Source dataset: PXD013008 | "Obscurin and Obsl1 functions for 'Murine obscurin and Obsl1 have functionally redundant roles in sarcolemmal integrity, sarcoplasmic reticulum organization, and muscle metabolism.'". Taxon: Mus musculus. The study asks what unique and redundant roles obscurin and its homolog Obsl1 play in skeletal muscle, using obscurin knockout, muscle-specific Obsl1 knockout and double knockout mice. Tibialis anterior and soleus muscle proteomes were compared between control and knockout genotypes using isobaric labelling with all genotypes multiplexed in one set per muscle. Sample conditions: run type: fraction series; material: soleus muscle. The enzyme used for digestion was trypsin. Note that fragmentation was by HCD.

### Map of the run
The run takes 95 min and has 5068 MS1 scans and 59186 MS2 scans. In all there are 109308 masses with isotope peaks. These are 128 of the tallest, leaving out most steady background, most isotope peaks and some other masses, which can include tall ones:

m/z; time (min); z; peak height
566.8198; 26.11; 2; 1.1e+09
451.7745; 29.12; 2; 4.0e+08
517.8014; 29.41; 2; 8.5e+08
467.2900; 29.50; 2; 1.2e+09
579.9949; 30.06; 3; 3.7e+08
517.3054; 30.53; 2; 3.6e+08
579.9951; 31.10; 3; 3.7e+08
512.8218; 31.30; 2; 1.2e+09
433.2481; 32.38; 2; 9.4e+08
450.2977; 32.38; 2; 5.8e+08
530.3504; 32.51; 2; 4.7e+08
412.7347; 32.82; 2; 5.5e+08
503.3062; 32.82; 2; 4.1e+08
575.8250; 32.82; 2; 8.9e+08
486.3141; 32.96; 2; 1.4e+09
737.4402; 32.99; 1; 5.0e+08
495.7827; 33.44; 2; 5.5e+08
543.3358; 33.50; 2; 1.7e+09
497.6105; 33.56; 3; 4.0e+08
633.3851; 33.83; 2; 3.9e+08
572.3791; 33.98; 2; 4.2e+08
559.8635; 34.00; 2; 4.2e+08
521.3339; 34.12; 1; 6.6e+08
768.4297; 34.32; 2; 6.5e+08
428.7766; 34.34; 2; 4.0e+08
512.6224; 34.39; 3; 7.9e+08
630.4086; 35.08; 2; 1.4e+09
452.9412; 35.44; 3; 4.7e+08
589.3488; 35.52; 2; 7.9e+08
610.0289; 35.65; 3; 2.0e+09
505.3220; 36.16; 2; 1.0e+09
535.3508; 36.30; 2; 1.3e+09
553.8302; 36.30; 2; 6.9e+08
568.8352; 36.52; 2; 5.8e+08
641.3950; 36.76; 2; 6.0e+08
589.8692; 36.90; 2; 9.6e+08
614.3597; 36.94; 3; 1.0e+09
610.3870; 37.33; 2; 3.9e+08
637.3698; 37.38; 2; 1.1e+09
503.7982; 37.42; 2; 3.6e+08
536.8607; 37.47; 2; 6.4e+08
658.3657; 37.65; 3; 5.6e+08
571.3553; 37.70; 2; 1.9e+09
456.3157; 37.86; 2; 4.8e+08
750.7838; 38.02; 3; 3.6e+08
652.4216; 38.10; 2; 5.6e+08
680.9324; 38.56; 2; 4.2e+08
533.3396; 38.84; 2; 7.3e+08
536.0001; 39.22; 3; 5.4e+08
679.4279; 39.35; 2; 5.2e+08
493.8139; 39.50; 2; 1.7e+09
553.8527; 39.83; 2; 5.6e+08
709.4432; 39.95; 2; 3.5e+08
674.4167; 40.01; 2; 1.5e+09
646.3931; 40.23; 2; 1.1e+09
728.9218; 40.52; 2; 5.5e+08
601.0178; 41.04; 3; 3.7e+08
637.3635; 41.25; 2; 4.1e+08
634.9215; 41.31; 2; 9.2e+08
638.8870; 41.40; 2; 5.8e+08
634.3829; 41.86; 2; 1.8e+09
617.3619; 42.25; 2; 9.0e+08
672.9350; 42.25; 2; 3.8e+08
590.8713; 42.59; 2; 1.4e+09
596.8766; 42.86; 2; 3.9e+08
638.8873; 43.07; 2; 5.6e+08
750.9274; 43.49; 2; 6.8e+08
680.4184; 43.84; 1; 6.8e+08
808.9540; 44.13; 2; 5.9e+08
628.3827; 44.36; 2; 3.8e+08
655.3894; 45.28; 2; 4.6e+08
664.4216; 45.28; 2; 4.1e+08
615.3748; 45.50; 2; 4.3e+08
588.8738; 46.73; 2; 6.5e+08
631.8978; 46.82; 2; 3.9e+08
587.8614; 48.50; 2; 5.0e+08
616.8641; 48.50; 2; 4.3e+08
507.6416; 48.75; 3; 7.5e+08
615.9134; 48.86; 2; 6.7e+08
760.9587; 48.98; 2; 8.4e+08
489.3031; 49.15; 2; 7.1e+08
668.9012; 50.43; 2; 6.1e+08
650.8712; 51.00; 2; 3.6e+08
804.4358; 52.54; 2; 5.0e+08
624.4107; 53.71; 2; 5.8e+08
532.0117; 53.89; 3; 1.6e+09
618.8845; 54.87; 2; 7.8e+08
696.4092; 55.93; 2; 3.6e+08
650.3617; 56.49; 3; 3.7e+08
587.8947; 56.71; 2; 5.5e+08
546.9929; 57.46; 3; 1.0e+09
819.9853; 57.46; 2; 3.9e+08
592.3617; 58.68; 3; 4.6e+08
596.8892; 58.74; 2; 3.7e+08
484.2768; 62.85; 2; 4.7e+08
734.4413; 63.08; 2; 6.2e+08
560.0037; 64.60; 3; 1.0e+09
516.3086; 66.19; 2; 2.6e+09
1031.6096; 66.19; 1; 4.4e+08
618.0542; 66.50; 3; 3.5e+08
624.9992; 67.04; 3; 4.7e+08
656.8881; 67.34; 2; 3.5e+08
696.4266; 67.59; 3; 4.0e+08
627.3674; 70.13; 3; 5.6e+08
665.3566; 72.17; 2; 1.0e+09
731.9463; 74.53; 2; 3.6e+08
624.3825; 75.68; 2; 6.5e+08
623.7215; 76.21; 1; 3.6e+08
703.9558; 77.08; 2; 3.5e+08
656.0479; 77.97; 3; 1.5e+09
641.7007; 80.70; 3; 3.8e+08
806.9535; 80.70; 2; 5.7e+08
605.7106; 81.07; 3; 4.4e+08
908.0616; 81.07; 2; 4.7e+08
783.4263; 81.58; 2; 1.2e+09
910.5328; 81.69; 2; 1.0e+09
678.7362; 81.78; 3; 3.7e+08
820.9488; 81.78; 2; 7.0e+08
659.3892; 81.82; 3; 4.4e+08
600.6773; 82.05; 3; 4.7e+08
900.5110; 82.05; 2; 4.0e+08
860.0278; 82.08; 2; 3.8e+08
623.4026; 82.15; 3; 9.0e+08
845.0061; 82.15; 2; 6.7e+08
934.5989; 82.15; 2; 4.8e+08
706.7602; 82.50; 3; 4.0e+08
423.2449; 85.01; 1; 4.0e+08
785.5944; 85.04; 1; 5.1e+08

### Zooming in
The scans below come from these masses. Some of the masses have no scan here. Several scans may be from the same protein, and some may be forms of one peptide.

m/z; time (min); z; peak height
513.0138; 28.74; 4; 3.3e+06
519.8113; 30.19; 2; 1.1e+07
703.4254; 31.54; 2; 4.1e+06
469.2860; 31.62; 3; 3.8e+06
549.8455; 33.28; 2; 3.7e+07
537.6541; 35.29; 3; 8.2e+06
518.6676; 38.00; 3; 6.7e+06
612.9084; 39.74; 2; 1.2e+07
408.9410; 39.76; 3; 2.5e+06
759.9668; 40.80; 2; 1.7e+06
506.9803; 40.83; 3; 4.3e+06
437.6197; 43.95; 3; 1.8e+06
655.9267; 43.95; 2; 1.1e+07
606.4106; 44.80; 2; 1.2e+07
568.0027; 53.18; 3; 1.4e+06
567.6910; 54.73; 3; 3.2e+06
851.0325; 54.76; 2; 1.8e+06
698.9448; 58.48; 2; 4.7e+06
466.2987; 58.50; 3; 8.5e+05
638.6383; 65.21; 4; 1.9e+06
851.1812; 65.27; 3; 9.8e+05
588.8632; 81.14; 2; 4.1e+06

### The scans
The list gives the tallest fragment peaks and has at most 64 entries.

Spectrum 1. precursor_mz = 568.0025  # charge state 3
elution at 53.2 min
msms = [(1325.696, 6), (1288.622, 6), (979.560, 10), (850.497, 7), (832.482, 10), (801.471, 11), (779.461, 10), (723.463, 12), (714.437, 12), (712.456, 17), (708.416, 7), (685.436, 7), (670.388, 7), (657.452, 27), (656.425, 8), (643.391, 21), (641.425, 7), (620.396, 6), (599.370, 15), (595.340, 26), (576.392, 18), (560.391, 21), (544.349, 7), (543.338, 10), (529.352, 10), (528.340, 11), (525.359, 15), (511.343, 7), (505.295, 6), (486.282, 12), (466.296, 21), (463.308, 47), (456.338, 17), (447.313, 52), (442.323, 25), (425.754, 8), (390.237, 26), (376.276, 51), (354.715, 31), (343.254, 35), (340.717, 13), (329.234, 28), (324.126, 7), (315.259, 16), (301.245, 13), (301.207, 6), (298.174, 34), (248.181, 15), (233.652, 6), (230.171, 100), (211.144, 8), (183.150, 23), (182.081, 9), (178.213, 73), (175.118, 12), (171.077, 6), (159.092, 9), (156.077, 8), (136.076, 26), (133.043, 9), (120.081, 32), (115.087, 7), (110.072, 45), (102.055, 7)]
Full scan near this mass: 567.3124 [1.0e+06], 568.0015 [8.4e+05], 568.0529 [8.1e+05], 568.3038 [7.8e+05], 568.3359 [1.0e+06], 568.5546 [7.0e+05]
Fragment ions: y1 376.276, y2 463.308, y3 576.392, y4 723.463, b1 329.234, b2 466.296, b2(2+) 233.652, b3 595.340, b3(2+) 298.174, b4 708.416, b4(2+) 354.715, b5 779.461, b5(2+) 390.237, b6 850.497, b6(2+) 425.754, b6-H2O 832.482, a1 301.245, immonium E 102.055, immonium H 110.072, immonium F 120.081, whole tag 230.171
Top hit: [+229.1629]-VHELAAEFISK[+229.1629]
Chance of being right: 99%
Other possibilities: none
Protein: Titin (Ttn, A2ASS6)

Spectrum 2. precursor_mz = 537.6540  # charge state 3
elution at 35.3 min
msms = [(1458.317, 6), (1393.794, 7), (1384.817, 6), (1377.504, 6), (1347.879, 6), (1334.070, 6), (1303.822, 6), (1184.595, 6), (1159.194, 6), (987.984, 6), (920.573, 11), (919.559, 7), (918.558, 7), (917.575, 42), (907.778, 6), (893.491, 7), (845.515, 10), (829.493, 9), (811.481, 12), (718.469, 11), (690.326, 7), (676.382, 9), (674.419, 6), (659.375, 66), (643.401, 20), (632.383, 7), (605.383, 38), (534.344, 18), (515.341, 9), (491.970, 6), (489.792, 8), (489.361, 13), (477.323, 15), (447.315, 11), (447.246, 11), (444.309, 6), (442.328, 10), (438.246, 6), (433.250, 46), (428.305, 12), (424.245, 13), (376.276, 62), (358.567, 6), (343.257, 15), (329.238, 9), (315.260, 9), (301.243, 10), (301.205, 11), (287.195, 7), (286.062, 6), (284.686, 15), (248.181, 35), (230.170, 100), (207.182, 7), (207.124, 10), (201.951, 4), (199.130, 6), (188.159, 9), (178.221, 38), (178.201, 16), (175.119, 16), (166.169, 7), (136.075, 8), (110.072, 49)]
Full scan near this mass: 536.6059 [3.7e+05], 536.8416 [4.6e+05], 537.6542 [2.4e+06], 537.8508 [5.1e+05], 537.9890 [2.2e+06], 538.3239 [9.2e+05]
Fragment ions: y1 376.276, y2 447.315, y3 534.344, y4 605.383, y5 718.469, b1 343.257, b2 442.328, b4 659.375, b6 893.491, b6(2+) 447.246, b6-H2O(2+) 438.246, a1 315.260, immonium H 110.072, whole tag 230.170
Top hit: [+229.1629]-LVC[+57.0215]GPHIASAK[+229.1629]
Chance of being right: 99%
Other possibilities: none
Protein: Titin (Ttn, A2ASS6)

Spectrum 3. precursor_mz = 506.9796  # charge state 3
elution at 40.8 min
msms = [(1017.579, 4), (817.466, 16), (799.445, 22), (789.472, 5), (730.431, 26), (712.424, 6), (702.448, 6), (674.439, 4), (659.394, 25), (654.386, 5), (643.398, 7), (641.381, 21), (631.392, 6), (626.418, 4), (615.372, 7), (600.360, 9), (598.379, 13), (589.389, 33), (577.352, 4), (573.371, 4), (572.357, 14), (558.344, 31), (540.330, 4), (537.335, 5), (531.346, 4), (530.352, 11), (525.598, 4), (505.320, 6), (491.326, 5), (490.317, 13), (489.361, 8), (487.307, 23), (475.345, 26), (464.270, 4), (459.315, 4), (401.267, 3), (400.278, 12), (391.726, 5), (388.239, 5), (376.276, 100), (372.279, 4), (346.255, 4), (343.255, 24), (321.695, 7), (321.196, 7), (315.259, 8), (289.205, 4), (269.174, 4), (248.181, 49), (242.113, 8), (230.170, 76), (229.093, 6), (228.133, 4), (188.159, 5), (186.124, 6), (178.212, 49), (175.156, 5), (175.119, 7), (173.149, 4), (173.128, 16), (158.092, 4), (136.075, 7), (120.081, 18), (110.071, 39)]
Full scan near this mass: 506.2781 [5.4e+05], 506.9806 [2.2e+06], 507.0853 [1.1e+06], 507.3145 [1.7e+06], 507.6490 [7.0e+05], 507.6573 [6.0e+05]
Fragment ions: y1 376.276, y2 475.345, y3 589.389, b1 343.255, b2 400.278, b3 487.307, b4 558.344, b5 659.394, b6 730.431, b7 817.466, y3-NH3 572.357, b5-H2O 641.381, b6-H2O 712.424, b7-H2O 799.445, a1 315.259, a2 372.279, a3 459.315, a4 530.352, a7 789.472, int IN 228.133, whole tag 230.170
Top hit: [+229.1629]-LGSATASINVK[+229.1629]
Chance of being right: 99%
Other possibilities: none
Protein: Titin (Ttn, A2ASS6)

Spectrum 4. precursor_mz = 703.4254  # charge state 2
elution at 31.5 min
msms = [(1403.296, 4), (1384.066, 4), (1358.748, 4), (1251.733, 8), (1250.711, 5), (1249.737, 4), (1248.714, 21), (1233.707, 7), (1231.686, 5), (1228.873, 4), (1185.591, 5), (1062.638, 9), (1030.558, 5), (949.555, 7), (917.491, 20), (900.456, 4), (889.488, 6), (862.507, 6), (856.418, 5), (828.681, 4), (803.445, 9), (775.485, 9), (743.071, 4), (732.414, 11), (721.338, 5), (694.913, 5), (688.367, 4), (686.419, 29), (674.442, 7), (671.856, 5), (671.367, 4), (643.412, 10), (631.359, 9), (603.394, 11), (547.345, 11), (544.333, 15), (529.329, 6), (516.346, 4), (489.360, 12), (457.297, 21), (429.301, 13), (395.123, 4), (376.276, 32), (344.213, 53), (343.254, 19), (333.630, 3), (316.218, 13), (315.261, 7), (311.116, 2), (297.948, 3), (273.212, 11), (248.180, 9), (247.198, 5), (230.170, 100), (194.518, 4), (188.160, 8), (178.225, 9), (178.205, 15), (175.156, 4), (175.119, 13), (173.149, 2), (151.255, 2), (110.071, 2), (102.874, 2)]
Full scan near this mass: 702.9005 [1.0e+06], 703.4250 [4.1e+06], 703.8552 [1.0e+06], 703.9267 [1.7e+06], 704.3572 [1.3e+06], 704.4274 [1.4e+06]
Fragment ions: y1 376.276, y2 489.360, y3 603.394, y4 674.442, y5 775.485, y6 862.507, y7 949.555, y8 1062.638, b1 344.213, b2 457.297, b3 544.333, b4 631.359, b5 732.414, b6 803.445, b7 917.491, b8 1030.558, b7-NH3 900.456, a1 316.218, a2 429.301, a7 889.488, parent-NH3(2+) 694.913, whole tag 230.170
Top hit: [+229.1629]-NLSSTANLK[+229.1629]
Chance of being right: 99%
Other possibilities: none
Protein: Titin (Ttn, A2ASS6)

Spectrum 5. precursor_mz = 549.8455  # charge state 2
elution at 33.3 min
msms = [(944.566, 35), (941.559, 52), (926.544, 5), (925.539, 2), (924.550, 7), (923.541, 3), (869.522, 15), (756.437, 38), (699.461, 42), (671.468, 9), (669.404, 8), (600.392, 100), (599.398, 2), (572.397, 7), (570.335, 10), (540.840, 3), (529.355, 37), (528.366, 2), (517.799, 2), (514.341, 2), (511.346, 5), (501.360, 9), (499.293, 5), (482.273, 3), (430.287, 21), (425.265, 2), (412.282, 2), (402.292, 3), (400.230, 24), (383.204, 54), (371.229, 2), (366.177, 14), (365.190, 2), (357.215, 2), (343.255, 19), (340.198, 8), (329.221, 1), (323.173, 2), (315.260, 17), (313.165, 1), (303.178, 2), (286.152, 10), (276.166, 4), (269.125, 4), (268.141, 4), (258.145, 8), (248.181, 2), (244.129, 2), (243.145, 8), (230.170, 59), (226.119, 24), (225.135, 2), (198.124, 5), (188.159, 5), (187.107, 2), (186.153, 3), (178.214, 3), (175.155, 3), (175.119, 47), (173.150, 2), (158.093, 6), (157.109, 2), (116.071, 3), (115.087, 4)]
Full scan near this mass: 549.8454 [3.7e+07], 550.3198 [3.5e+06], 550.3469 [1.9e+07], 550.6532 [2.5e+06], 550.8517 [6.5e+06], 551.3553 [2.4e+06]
Fragment ions: y1 175.119, y2 303.178, y3 400.230, y5 570.335, y6 669.404, y7 756.437, b1 343.255, b2 430.287, b3 529.355, b4 600.392, b5 699.461, y1-H2O 157.109, y1-NH3 158.093, y2-NH3 286.152, y3-NH3 383.204, y4-NH3 482.273, b3-H2O 511.346, a1 315.260, a2 402.292, a3 501.360, a4 572.397, a5 671.468, parent-H2O(2+) 540.840, int SV 187.107, int PQ-CO 198.124, int PQ 226.119, int SVA 258.145, int SVAV 357.215, whole tag 230.170
Top hit: [+229.1629]-LSVAVPQR
Chance of being right: 99%
Other possibilities: none
Protein: Titin (Ttn, A2ASS6)

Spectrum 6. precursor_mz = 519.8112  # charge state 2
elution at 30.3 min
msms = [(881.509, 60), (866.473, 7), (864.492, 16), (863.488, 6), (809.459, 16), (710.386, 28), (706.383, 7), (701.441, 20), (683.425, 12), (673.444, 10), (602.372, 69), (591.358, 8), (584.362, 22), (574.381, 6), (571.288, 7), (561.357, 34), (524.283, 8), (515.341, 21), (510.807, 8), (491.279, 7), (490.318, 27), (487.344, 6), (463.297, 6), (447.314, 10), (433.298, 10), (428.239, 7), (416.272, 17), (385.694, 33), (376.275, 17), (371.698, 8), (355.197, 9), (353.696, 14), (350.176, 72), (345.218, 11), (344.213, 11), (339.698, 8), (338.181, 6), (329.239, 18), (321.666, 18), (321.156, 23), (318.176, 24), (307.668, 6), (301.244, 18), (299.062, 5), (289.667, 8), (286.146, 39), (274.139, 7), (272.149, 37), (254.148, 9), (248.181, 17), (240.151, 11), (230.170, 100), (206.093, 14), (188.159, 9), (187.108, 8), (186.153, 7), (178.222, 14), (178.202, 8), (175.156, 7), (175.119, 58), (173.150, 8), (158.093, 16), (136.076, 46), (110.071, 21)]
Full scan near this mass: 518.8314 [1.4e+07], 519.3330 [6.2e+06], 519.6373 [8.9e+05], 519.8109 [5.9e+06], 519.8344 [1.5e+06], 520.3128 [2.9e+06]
Fragment ions: y1 175.119, y2 338.181, y4 524.283, y6 710.386, b1 329.239, b2 416.272, b3 515.341, b4 602.372, b5 701.441, y1-NH3 158.093, y2-NH3 321.156, b4-H2O 584.362, b5-H2O 683.425, a1 301.244, a3 487.344, a4 574.381, a5 673.444, parent-H2O(2+) 510.807, int SVS 274.139, immonium Y 136.076, whole tag 230.170
Top hit: [+229.1629]-VSVSVYR
Chance of being right: 99%
Other possibilities: none
Protein: Titin (Ttn, A2ASS6)

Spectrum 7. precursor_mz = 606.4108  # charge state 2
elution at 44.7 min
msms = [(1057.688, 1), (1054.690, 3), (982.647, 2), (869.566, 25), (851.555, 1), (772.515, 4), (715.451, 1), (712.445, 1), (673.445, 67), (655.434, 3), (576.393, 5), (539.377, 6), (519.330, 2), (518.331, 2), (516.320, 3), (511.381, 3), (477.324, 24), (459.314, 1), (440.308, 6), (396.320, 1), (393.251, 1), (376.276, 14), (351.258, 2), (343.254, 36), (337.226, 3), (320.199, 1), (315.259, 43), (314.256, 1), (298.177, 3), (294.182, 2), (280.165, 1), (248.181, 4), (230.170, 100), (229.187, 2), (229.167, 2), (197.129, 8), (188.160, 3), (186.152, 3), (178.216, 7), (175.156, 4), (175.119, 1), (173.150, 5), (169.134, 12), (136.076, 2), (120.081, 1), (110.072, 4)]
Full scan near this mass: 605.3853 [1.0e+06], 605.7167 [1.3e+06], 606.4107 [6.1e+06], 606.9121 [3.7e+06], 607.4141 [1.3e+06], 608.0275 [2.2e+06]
Fragment ions: y1 376.276, y2 477.324, y3 576.393, y4 673.445, y4(2+) 337.226, y5 772.515, y6 869.566, b1 343.254, b2 440.308, b3 539.377, y2-H2O 459.314, y4-H2O 655.434, y6-H2O 851.555, a1 315.259, a3 511.381, int PV-CO 169.134, int PV 197.129, int PVT-H2O 280.165, int PVP 294.182, int PVT 298.177, int PVPV 393.251, whole tag 230.170
Top hit: [+229.1629]-IPVPVTK[+229.1629]
Chance of being right: 99%
Other possibilities: none
Protein: Titin (Ttn, A2ASS6)

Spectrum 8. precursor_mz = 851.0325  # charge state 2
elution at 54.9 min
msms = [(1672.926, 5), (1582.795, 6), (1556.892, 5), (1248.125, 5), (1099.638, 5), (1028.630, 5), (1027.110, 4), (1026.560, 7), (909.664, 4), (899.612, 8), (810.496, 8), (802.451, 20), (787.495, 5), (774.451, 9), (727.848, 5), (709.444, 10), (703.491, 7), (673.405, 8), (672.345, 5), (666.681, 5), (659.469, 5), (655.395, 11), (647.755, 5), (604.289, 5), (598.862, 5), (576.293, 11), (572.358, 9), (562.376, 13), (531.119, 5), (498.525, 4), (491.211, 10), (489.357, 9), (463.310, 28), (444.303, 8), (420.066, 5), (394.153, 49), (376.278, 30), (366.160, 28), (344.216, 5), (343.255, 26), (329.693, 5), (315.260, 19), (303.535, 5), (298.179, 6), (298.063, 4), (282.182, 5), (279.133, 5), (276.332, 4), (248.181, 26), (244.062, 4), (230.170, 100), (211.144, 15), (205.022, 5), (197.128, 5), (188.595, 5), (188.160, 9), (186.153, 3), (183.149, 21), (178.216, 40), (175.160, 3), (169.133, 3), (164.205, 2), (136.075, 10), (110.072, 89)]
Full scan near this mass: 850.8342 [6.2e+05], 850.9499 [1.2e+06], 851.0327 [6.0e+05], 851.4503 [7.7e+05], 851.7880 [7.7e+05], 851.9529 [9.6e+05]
Fragment ions: y1 376.278, y2 489.357, y4 703.491, y6 899.612, b1 343.255, b2 444.303, b3 572.358, b4 673.405, b5 802.451, b8 1099.638, b4-H2O 655.395, a1 315.260, a5 774.451, int PVT 298.179, whole tag 230.170
Top hit: [+229.1629]-LTQTEPVTLIK[+229.1629]
Chance of being right: 99%
Other possibilities: none
Protein: Titin (Ttn, A2ASS6)

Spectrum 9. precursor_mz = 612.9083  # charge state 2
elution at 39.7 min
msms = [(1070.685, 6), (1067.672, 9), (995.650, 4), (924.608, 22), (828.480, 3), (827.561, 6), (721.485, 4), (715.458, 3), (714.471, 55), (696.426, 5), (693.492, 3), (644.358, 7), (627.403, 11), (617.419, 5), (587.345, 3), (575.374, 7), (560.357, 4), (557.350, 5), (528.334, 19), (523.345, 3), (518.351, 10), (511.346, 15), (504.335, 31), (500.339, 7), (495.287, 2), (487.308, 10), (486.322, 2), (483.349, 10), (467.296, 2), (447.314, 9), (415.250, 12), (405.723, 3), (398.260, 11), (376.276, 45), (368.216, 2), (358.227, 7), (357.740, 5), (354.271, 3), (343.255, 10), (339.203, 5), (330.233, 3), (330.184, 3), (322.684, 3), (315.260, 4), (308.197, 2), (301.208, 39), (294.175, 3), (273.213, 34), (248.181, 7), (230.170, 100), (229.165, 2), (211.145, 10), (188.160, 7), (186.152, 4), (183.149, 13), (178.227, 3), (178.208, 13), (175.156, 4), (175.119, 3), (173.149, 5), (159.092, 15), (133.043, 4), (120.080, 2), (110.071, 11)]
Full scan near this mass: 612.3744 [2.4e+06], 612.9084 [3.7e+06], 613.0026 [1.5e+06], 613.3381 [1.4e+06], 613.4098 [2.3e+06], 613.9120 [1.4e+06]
Fragment ions: y1 376.276, y2 504.335, y3 617.419, y4 714.471, y4(2+) 357.740, y5 827.561, y6 924.608, b1 301.208, b2 398.260, b3 511.346, b5 721.485, y2-H2O 486.322, y2-NH3 487.308, a1 273.213, a3 483.349, int PL-CO 183.149, int PL 211.145, int PLP 308.197, int PIQ 339.203, whole tag 230.170
Top hit: [+229.1629]-APLPIQK[+229.1629]
Chance of being right: 99%
Other possibilities: none
Protein: Titin (Ttn, A2ASS6)

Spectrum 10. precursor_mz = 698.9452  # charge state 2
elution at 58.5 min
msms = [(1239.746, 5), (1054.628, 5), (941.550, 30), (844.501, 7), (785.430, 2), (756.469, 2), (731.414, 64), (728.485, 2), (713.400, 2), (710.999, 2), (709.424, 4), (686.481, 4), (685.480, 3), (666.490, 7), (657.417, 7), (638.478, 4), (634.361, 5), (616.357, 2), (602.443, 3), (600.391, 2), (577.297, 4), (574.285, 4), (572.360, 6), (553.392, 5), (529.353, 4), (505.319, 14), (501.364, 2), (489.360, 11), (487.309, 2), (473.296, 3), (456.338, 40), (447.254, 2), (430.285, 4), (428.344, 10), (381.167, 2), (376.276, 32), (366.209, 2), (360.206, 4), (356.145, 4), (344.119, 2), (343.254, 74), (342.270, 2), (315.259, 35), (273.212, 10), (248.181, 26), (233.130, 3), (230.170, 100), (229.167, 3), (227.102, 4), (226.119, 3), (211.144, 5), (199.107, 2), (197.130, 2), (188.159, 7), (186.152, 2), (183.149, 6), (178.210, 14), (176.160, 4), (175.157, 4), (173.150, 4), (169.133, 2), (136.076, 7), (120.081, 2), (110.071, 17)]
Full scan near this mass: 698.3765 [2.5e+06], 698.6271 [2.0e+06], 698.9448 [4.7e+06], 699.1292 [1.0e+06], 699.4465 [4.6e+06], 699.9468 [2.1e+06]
Fragment ions: y1 376.276, y2 505.319, y3 634.361, y4 731.414, y4(2+) 366.209, y5 844.501, y6 941.550, y7 1054.628, b1 343.254, b2 456.338, b3 553.392, y2-H2O 487.309, y4-H2O 713.400, a1 315.259, a2 428.344, int LP-CO 183.149, int PE-CO 199.107, int LP 211.144, int PE 227.102, int PEE 356.145, whole tag 230.170
Top hit: [+229.1629]-LLPLPEEK[+229.1629]
Chance of being right: 99%
Other possibilities: none
Protein: Titin (Ttn, A2ASS6)

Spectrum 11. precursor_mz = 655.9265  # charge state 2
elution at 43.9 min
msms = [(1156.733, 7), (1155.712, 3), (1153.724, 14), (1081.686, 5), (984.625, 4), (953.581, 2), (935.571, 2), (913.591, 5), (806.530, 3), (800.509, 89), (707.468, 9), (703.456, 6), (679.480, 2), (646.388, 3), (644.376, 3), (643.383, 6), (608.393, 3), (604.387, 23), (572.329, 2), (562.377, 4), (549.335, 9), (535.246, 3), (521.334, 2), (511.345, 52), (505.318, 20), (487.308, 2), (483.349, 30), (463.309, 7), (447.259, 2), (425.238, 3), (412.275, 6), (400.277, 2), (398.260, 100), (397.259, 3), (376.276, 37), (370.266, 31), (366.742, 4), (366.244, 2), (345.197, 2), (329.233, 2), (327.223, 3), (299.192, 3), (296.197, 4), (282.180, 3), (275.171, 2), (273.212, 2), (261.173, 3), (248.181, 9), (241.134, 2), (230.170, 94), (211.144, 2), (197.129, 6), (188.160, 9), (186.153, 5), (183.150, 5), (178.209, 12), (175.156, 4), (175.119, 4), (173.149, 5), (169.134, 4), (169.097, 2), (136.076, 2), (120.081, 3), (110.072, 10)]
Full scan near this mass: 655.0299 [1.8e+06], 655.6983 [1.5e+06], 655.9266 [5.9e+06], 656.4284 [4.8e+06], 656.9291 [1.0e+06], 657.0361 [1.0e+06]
Fragment ions: y1 376.276, y2 505.318, y3 604.387, y4 703.456, y5 800.509, y6 913.591, y7 984.625, b1 327.223, b2 398.260, b3 511.345, b4 608.393, b5 707.468, b6 806.530, b7 935.571, y2-H2O 487.308, a2 370.266, a3 483.349, int PV-CO 169.134, int IP-CO 183.150, int PV 197.129, int IP 211.144, int AIP 282.180, int PVV 296.197, int PVVE 425.238, whole tag 230.170
Top hit: [+229.1629]-PAIPVVEK[+229.1629]
Chance of being right: 99%
Other possibilities: none
Protein: Titin (Ttn, A2ASS6)

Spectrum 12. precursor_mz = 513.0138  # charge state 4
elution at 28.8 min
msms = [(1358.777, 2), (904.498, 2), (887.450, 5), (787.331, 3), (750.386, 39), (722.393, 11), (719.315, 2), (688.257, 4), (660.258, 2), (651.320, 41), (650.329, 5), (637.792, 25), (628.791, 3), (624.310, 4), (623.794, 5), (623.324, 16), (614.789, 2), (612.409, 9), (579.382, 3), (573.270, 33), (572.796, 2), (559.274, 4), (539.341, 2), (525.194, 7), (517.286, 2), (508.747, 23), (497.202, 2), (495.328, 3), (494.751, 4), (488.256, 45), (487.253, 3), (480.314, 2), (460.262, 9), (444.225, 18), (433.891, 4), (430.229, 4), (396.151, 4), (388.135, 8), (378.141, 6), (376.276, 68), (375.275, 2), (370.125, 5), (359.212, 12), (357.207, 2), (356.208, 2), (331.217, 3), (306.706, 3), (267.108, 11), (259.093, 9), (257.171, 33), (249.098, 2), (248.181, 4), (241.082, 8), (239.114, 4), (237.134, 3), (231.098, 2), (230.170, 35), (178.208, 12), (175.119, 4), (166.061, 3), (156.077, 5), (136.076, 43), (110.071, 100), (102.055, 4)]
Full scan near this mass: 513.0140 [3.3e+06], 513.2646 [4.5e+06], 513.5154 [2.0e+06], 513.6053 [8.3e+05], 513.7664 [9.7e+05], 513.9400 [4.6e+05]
Fragment ions: y1 376.276, y2(2+) 257.171, y3 612.409, y3(2+) 306.706, y6(2+) 517.286, y8(2+) 650.329, y8(3+) 433.891, b1 359.212, b2 488.256, b3 651.320, b4 750.386, b5 887.450, b5(2+) 444.225, b6(2+) 508.747, b7(2+) 573.270, b8(2+) 637.792, b9(2+) 719.315, y2-H2O 495.328, y7-H2O(2+) 572.796, b8-H2O(2+) 628.791, a1 331.217, a2 460.262, a3 623.324, a4 722.393, int EE-CO 231.098, int VH 237.134, int HE-CO 239.114, int EE-H2O 241.082, int HE-H2O 249.098, int EE 259.093, int HE 267.108, int EEE-H2O 370.125, int HEE-H2O 378.141, int EEE 388.135, int HEE 396.151, int HEEE 525.194, immonium E 102.055, immonium H 110.071, immonium Y 136.076, whole tag 230.170
Top hit: [+229.1629]-EEYVHEEEYVHK[+229.1629]
Chance of being right: 99%
Other possibilities: none
Protein: Titin (Ttn, A2ASS6)

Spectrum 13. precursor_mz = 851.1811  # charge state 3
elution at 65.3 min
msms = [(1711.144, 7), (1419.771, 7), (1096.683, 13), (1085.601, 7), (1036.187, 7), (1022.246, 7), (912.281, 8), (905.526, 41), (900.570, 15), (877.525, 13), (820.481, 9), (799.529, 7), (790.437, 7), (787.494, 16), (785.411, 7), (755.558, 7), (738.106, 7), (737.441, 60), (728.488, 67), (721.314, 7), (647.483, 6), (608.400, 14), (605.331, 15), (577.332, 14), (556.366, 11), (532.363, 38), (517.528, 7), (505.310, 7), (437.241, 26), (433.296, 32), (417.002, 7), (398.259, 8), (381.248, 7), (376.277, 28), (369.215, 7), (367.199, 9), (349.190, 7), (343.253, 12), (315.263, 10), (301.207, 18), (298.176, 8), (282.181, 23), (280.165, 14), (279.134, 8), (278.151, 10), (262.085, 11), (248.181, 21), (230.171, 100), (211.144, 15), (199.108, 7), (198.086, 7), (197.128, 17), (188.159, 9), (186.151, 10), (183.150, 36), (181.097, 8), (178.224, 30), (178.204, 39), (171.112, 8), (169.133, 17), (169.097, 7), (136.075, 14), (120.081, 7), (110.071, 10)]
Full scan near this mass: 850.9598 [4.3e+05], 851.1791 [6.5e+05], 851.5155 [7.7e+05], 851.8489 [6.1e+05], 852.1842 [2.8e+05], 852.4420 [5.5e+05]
Fragment ions: y1 376.277, y2 433.296, y3 532.363, y5 728.488, y6 799.529, y7 900.570, y9 1096.683, b1 301.207, b2 398.259, b4 608.400, b5 737.441, b7 905.526, b9-H2O 1085.601, int PVT-H2O 280.165, int PIA 282.181, int PVT 298.176, int PAPT 367.199, int APVT 369.215, int PPIE 437.241, int PAPTPI 577.332, int PPIEPA 605.331, whole tag 230.171
Top hit: [+229.1629]-APPIEPAPTPIAAPVTAPVVGK[+229.1629]
Chance of being right: 99%
Other possibilities: none
Protein: Titin (Ttn, A2ASS6)

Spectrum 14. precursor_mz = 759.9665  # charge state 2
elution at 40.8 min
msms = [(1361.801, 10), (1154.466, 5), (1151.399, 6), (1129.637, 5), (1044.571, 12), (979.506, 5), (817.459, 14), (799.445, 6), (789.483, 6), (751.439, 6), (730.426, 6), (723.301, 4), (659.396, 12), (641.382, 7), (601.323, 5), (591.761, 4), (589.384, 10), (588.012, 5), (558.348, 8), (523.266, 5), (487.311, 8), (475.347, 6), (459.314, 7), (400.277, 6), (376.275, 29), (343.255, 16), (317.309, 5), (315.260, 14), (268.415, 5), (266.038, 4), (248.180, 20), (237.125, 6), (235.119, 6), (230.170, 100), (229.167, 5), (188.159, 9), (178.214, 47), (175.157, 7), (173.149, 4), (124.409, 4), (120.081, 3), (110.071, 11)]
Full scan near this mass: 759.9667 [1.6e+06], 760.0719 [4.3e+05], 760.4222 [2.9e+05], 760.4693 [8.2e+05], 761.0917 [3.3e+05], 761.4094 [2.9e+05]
The same neutral mass as scan 3, at another charge and at about the same time. The peaks in common include that scan's b3, b4, b5, b6, b7, y1, y2 and y3.
Fragment ions: y1 376.275, y2 475.347, y3 589.384, b1 343.255, b2 400.277, b3 487.311, b4 558.348, b5 659.396, b6 730.426, b7 817.459, b9 1044.571, b5-H2O 641.382, b7-H2O 799.445, a1 315.260, a3 459.314, parent-NH3(2+) 751.439, whole tag 230.170
Top hit: [+229.1629]-LGSATASINVK[+229.1629]
Chance of being right: 99%
Other possibilities: none
Protein: Titin (Ttn, A2ASS6)

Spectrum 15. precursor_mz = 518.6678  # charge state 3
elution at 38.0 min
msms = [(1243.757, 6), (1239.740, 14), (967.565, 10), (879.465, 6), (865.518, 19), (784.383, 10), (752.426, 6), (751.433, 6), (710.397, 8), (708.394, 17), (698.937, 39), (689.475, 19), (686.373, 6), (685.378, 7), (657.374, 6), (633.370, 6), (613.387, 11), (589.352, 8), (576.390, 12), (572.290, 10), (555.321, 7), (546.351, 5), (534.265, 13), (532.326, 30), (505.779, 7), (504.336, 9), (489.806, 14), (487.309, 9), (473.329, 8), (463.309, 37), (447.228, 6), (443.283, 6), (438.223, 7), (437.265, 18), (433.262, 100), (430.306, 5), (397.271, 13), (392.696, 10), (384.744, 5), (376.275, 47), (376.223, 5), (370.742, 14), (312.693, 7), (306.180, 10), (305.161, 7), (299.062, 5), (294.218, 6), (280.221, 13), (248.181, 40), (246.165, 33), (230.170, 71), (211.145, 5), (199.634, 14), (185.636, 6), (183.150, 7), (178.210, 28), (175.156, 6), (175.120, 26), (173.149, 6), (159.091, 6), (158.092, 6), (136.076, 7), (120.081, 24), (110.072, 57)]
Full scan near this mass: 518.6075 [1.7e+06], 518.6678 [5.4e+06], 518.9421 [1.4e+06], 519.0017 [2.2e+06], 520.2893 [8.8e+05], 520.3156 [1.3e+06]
Fragment ions: y1 376.275, y2 463.309, y3 576.390, y4 689.475, y6 967.565, b1(2+) 294.218, b3 865.518, b3(2+) 433.262, b4(2+) 489.806, b5(2+) 546.351, immonium Y 136.076, whole tag 230.170
Top hit: [+229.1629]-K[+229.1629]YDIISK[+229.1629]
Chance of being right: 99%
Other possibilities: none
Protein: Titin (Ttn, A2ASS6)

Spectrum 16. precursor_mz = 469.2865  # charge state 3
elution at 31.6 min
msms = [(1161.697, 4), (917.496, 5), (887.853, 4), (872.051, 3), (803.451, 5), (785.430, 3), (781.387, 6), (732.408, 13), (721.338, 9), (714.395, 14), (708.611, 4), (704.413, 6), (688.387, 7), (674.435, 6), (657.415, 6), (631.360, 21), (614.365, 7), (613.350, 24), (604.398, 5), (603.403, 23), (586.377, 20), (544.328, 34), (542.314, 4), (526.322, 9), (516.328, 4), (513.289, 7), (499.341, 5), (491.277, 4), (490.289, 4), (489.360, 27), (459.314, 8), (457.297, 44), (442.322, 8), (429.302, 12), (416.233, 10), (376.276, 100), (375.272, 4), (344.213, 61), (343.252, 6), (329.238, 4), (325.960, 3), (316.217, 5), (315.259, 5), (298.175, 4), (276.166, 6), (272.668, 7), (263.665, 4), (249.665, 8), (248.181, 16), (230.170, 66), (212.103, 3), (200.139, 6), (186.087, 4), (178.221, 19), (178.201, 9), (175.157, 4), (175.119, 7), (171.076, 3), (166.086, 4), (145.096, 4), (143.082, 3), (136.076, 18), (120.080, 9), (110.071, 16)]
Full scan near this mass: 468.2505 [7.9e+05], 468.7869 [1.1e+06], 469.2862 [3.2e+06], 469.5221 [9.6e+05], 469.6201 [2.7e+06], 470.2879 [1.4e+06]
Same neutral mass as scan 4, in a different charge state and at about the same time. Recurring here: scan 4's b4, b5, b6, b7, y1, y2, y3 and y4.
Fragment ions: y1 376.276, y2 489.360, y3 603.403, y4 674.435, b1 344.213, b2 457.297, b3 544.328, b4 631.360, b5 732.408, b6 803.451, b7 917.496, y3-NH3 586.377, y4-NH3 657.415, b3-H2O 526.322, b4-H2O 613.350, b5-H2O 714.395, b6-H2O 785.430, a1 316.217, a2 429.302, a5 704.413, int AN 186.087, whole tag 230.170
Top hit: [+229.1629]-NLSSTANLK[+229.1629]
Chance of being right: 99%
Other possibilities: none
Protein: Titin (Ttn, A2ASS6)

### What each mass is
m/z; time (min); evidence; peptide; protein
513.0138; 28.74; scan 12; [+229.1629]-EEYVHEEEYVHK[+229.1629]; Ttn
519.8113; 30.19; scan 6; [+229.1629]-VSVSVYR; Ttn
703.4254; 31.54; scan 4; [+229.1629]-NLSSTANLK[+229.1629]; Ttn
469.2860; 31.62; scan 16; [+229.1629]-NLSSTANLK[+229.1629]; Ttn
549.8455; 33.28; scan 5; [+229.1629]-LSVAVPQR; Ttn
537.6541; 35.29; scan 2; [+229.1629]-LVC[+57.0215]GPHIASAK[+229.1629]; Ttn
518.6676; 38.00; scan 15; [+229.1629]-K[+229.1629]YDIISK[+229.1629]; Ttn
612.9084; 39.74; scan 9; [+229.1629]-APLPIQK[+229.1629]; Ttn
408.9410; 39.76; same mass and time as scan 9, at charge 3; [+229.1629]-APLPIQK[+229.1629]; Ttn
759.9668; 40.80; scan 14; [+229.1629]-LGSATASINVK[+229.1629]; Ttn
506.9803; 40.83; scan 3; [+229.1629]-LGSATASINVK[+229.1629]; Ttn
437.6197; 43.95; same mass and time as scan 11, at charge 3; [+229.1629]-PAIPVVEK[+229.1629]; Ttn
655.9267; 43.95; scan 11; [+229.1629]-PAIPVVEK[+229.1629]; Ttn
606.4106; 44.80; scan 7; [+229.1629]-IPVPVTK[+229.1629]; Ttn
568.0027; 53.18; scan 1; [+229.1629]-VHELAAEFISK[+229.1629]; Ttn
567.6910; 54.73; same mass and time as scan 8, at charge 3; [+229.1629]-LTQTEPVTLIK[+229.1629]; Ttn
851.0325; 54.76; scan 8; [+229.1629]-LTQTEPVTLIK[+229.1629]; Ttn
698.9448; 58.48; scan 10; [+229.1629]-LLPLPEEK[+229.1629]; Ttn
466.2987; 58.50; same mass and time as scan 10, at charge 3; [+229.1629]-LLPLPEEK[+229.1629]; Ttn
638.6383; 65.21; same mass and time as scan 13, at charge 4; [+229.1629]-APPIEPAPTPIAAPVTAPVVGK[+229.1629]; Ttn
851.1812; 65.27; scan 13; [+229.1629]-APPIEPAPTPIAAPVTAPVVGK[+229.1629]; Ttn
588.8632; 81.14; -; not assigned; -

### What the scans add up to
- Scans 1, 2, 3, 4, 5, 6, 7, 8, 9, 10, 11, 12, 13, 14, 15 and 16: 14 peptides of Titin (Ttn, A2ASS6). These scans cover residues 9538-9548, 9617-9627, 9856-9863, 10244-10250, 10356-10363, 10383-10389, 10697-10703, 10800-10811, 12448-12455, 12824-12845, 13438-13446, 14207-14213, 14336-14346 and 16254-16264 of its 35213 residues.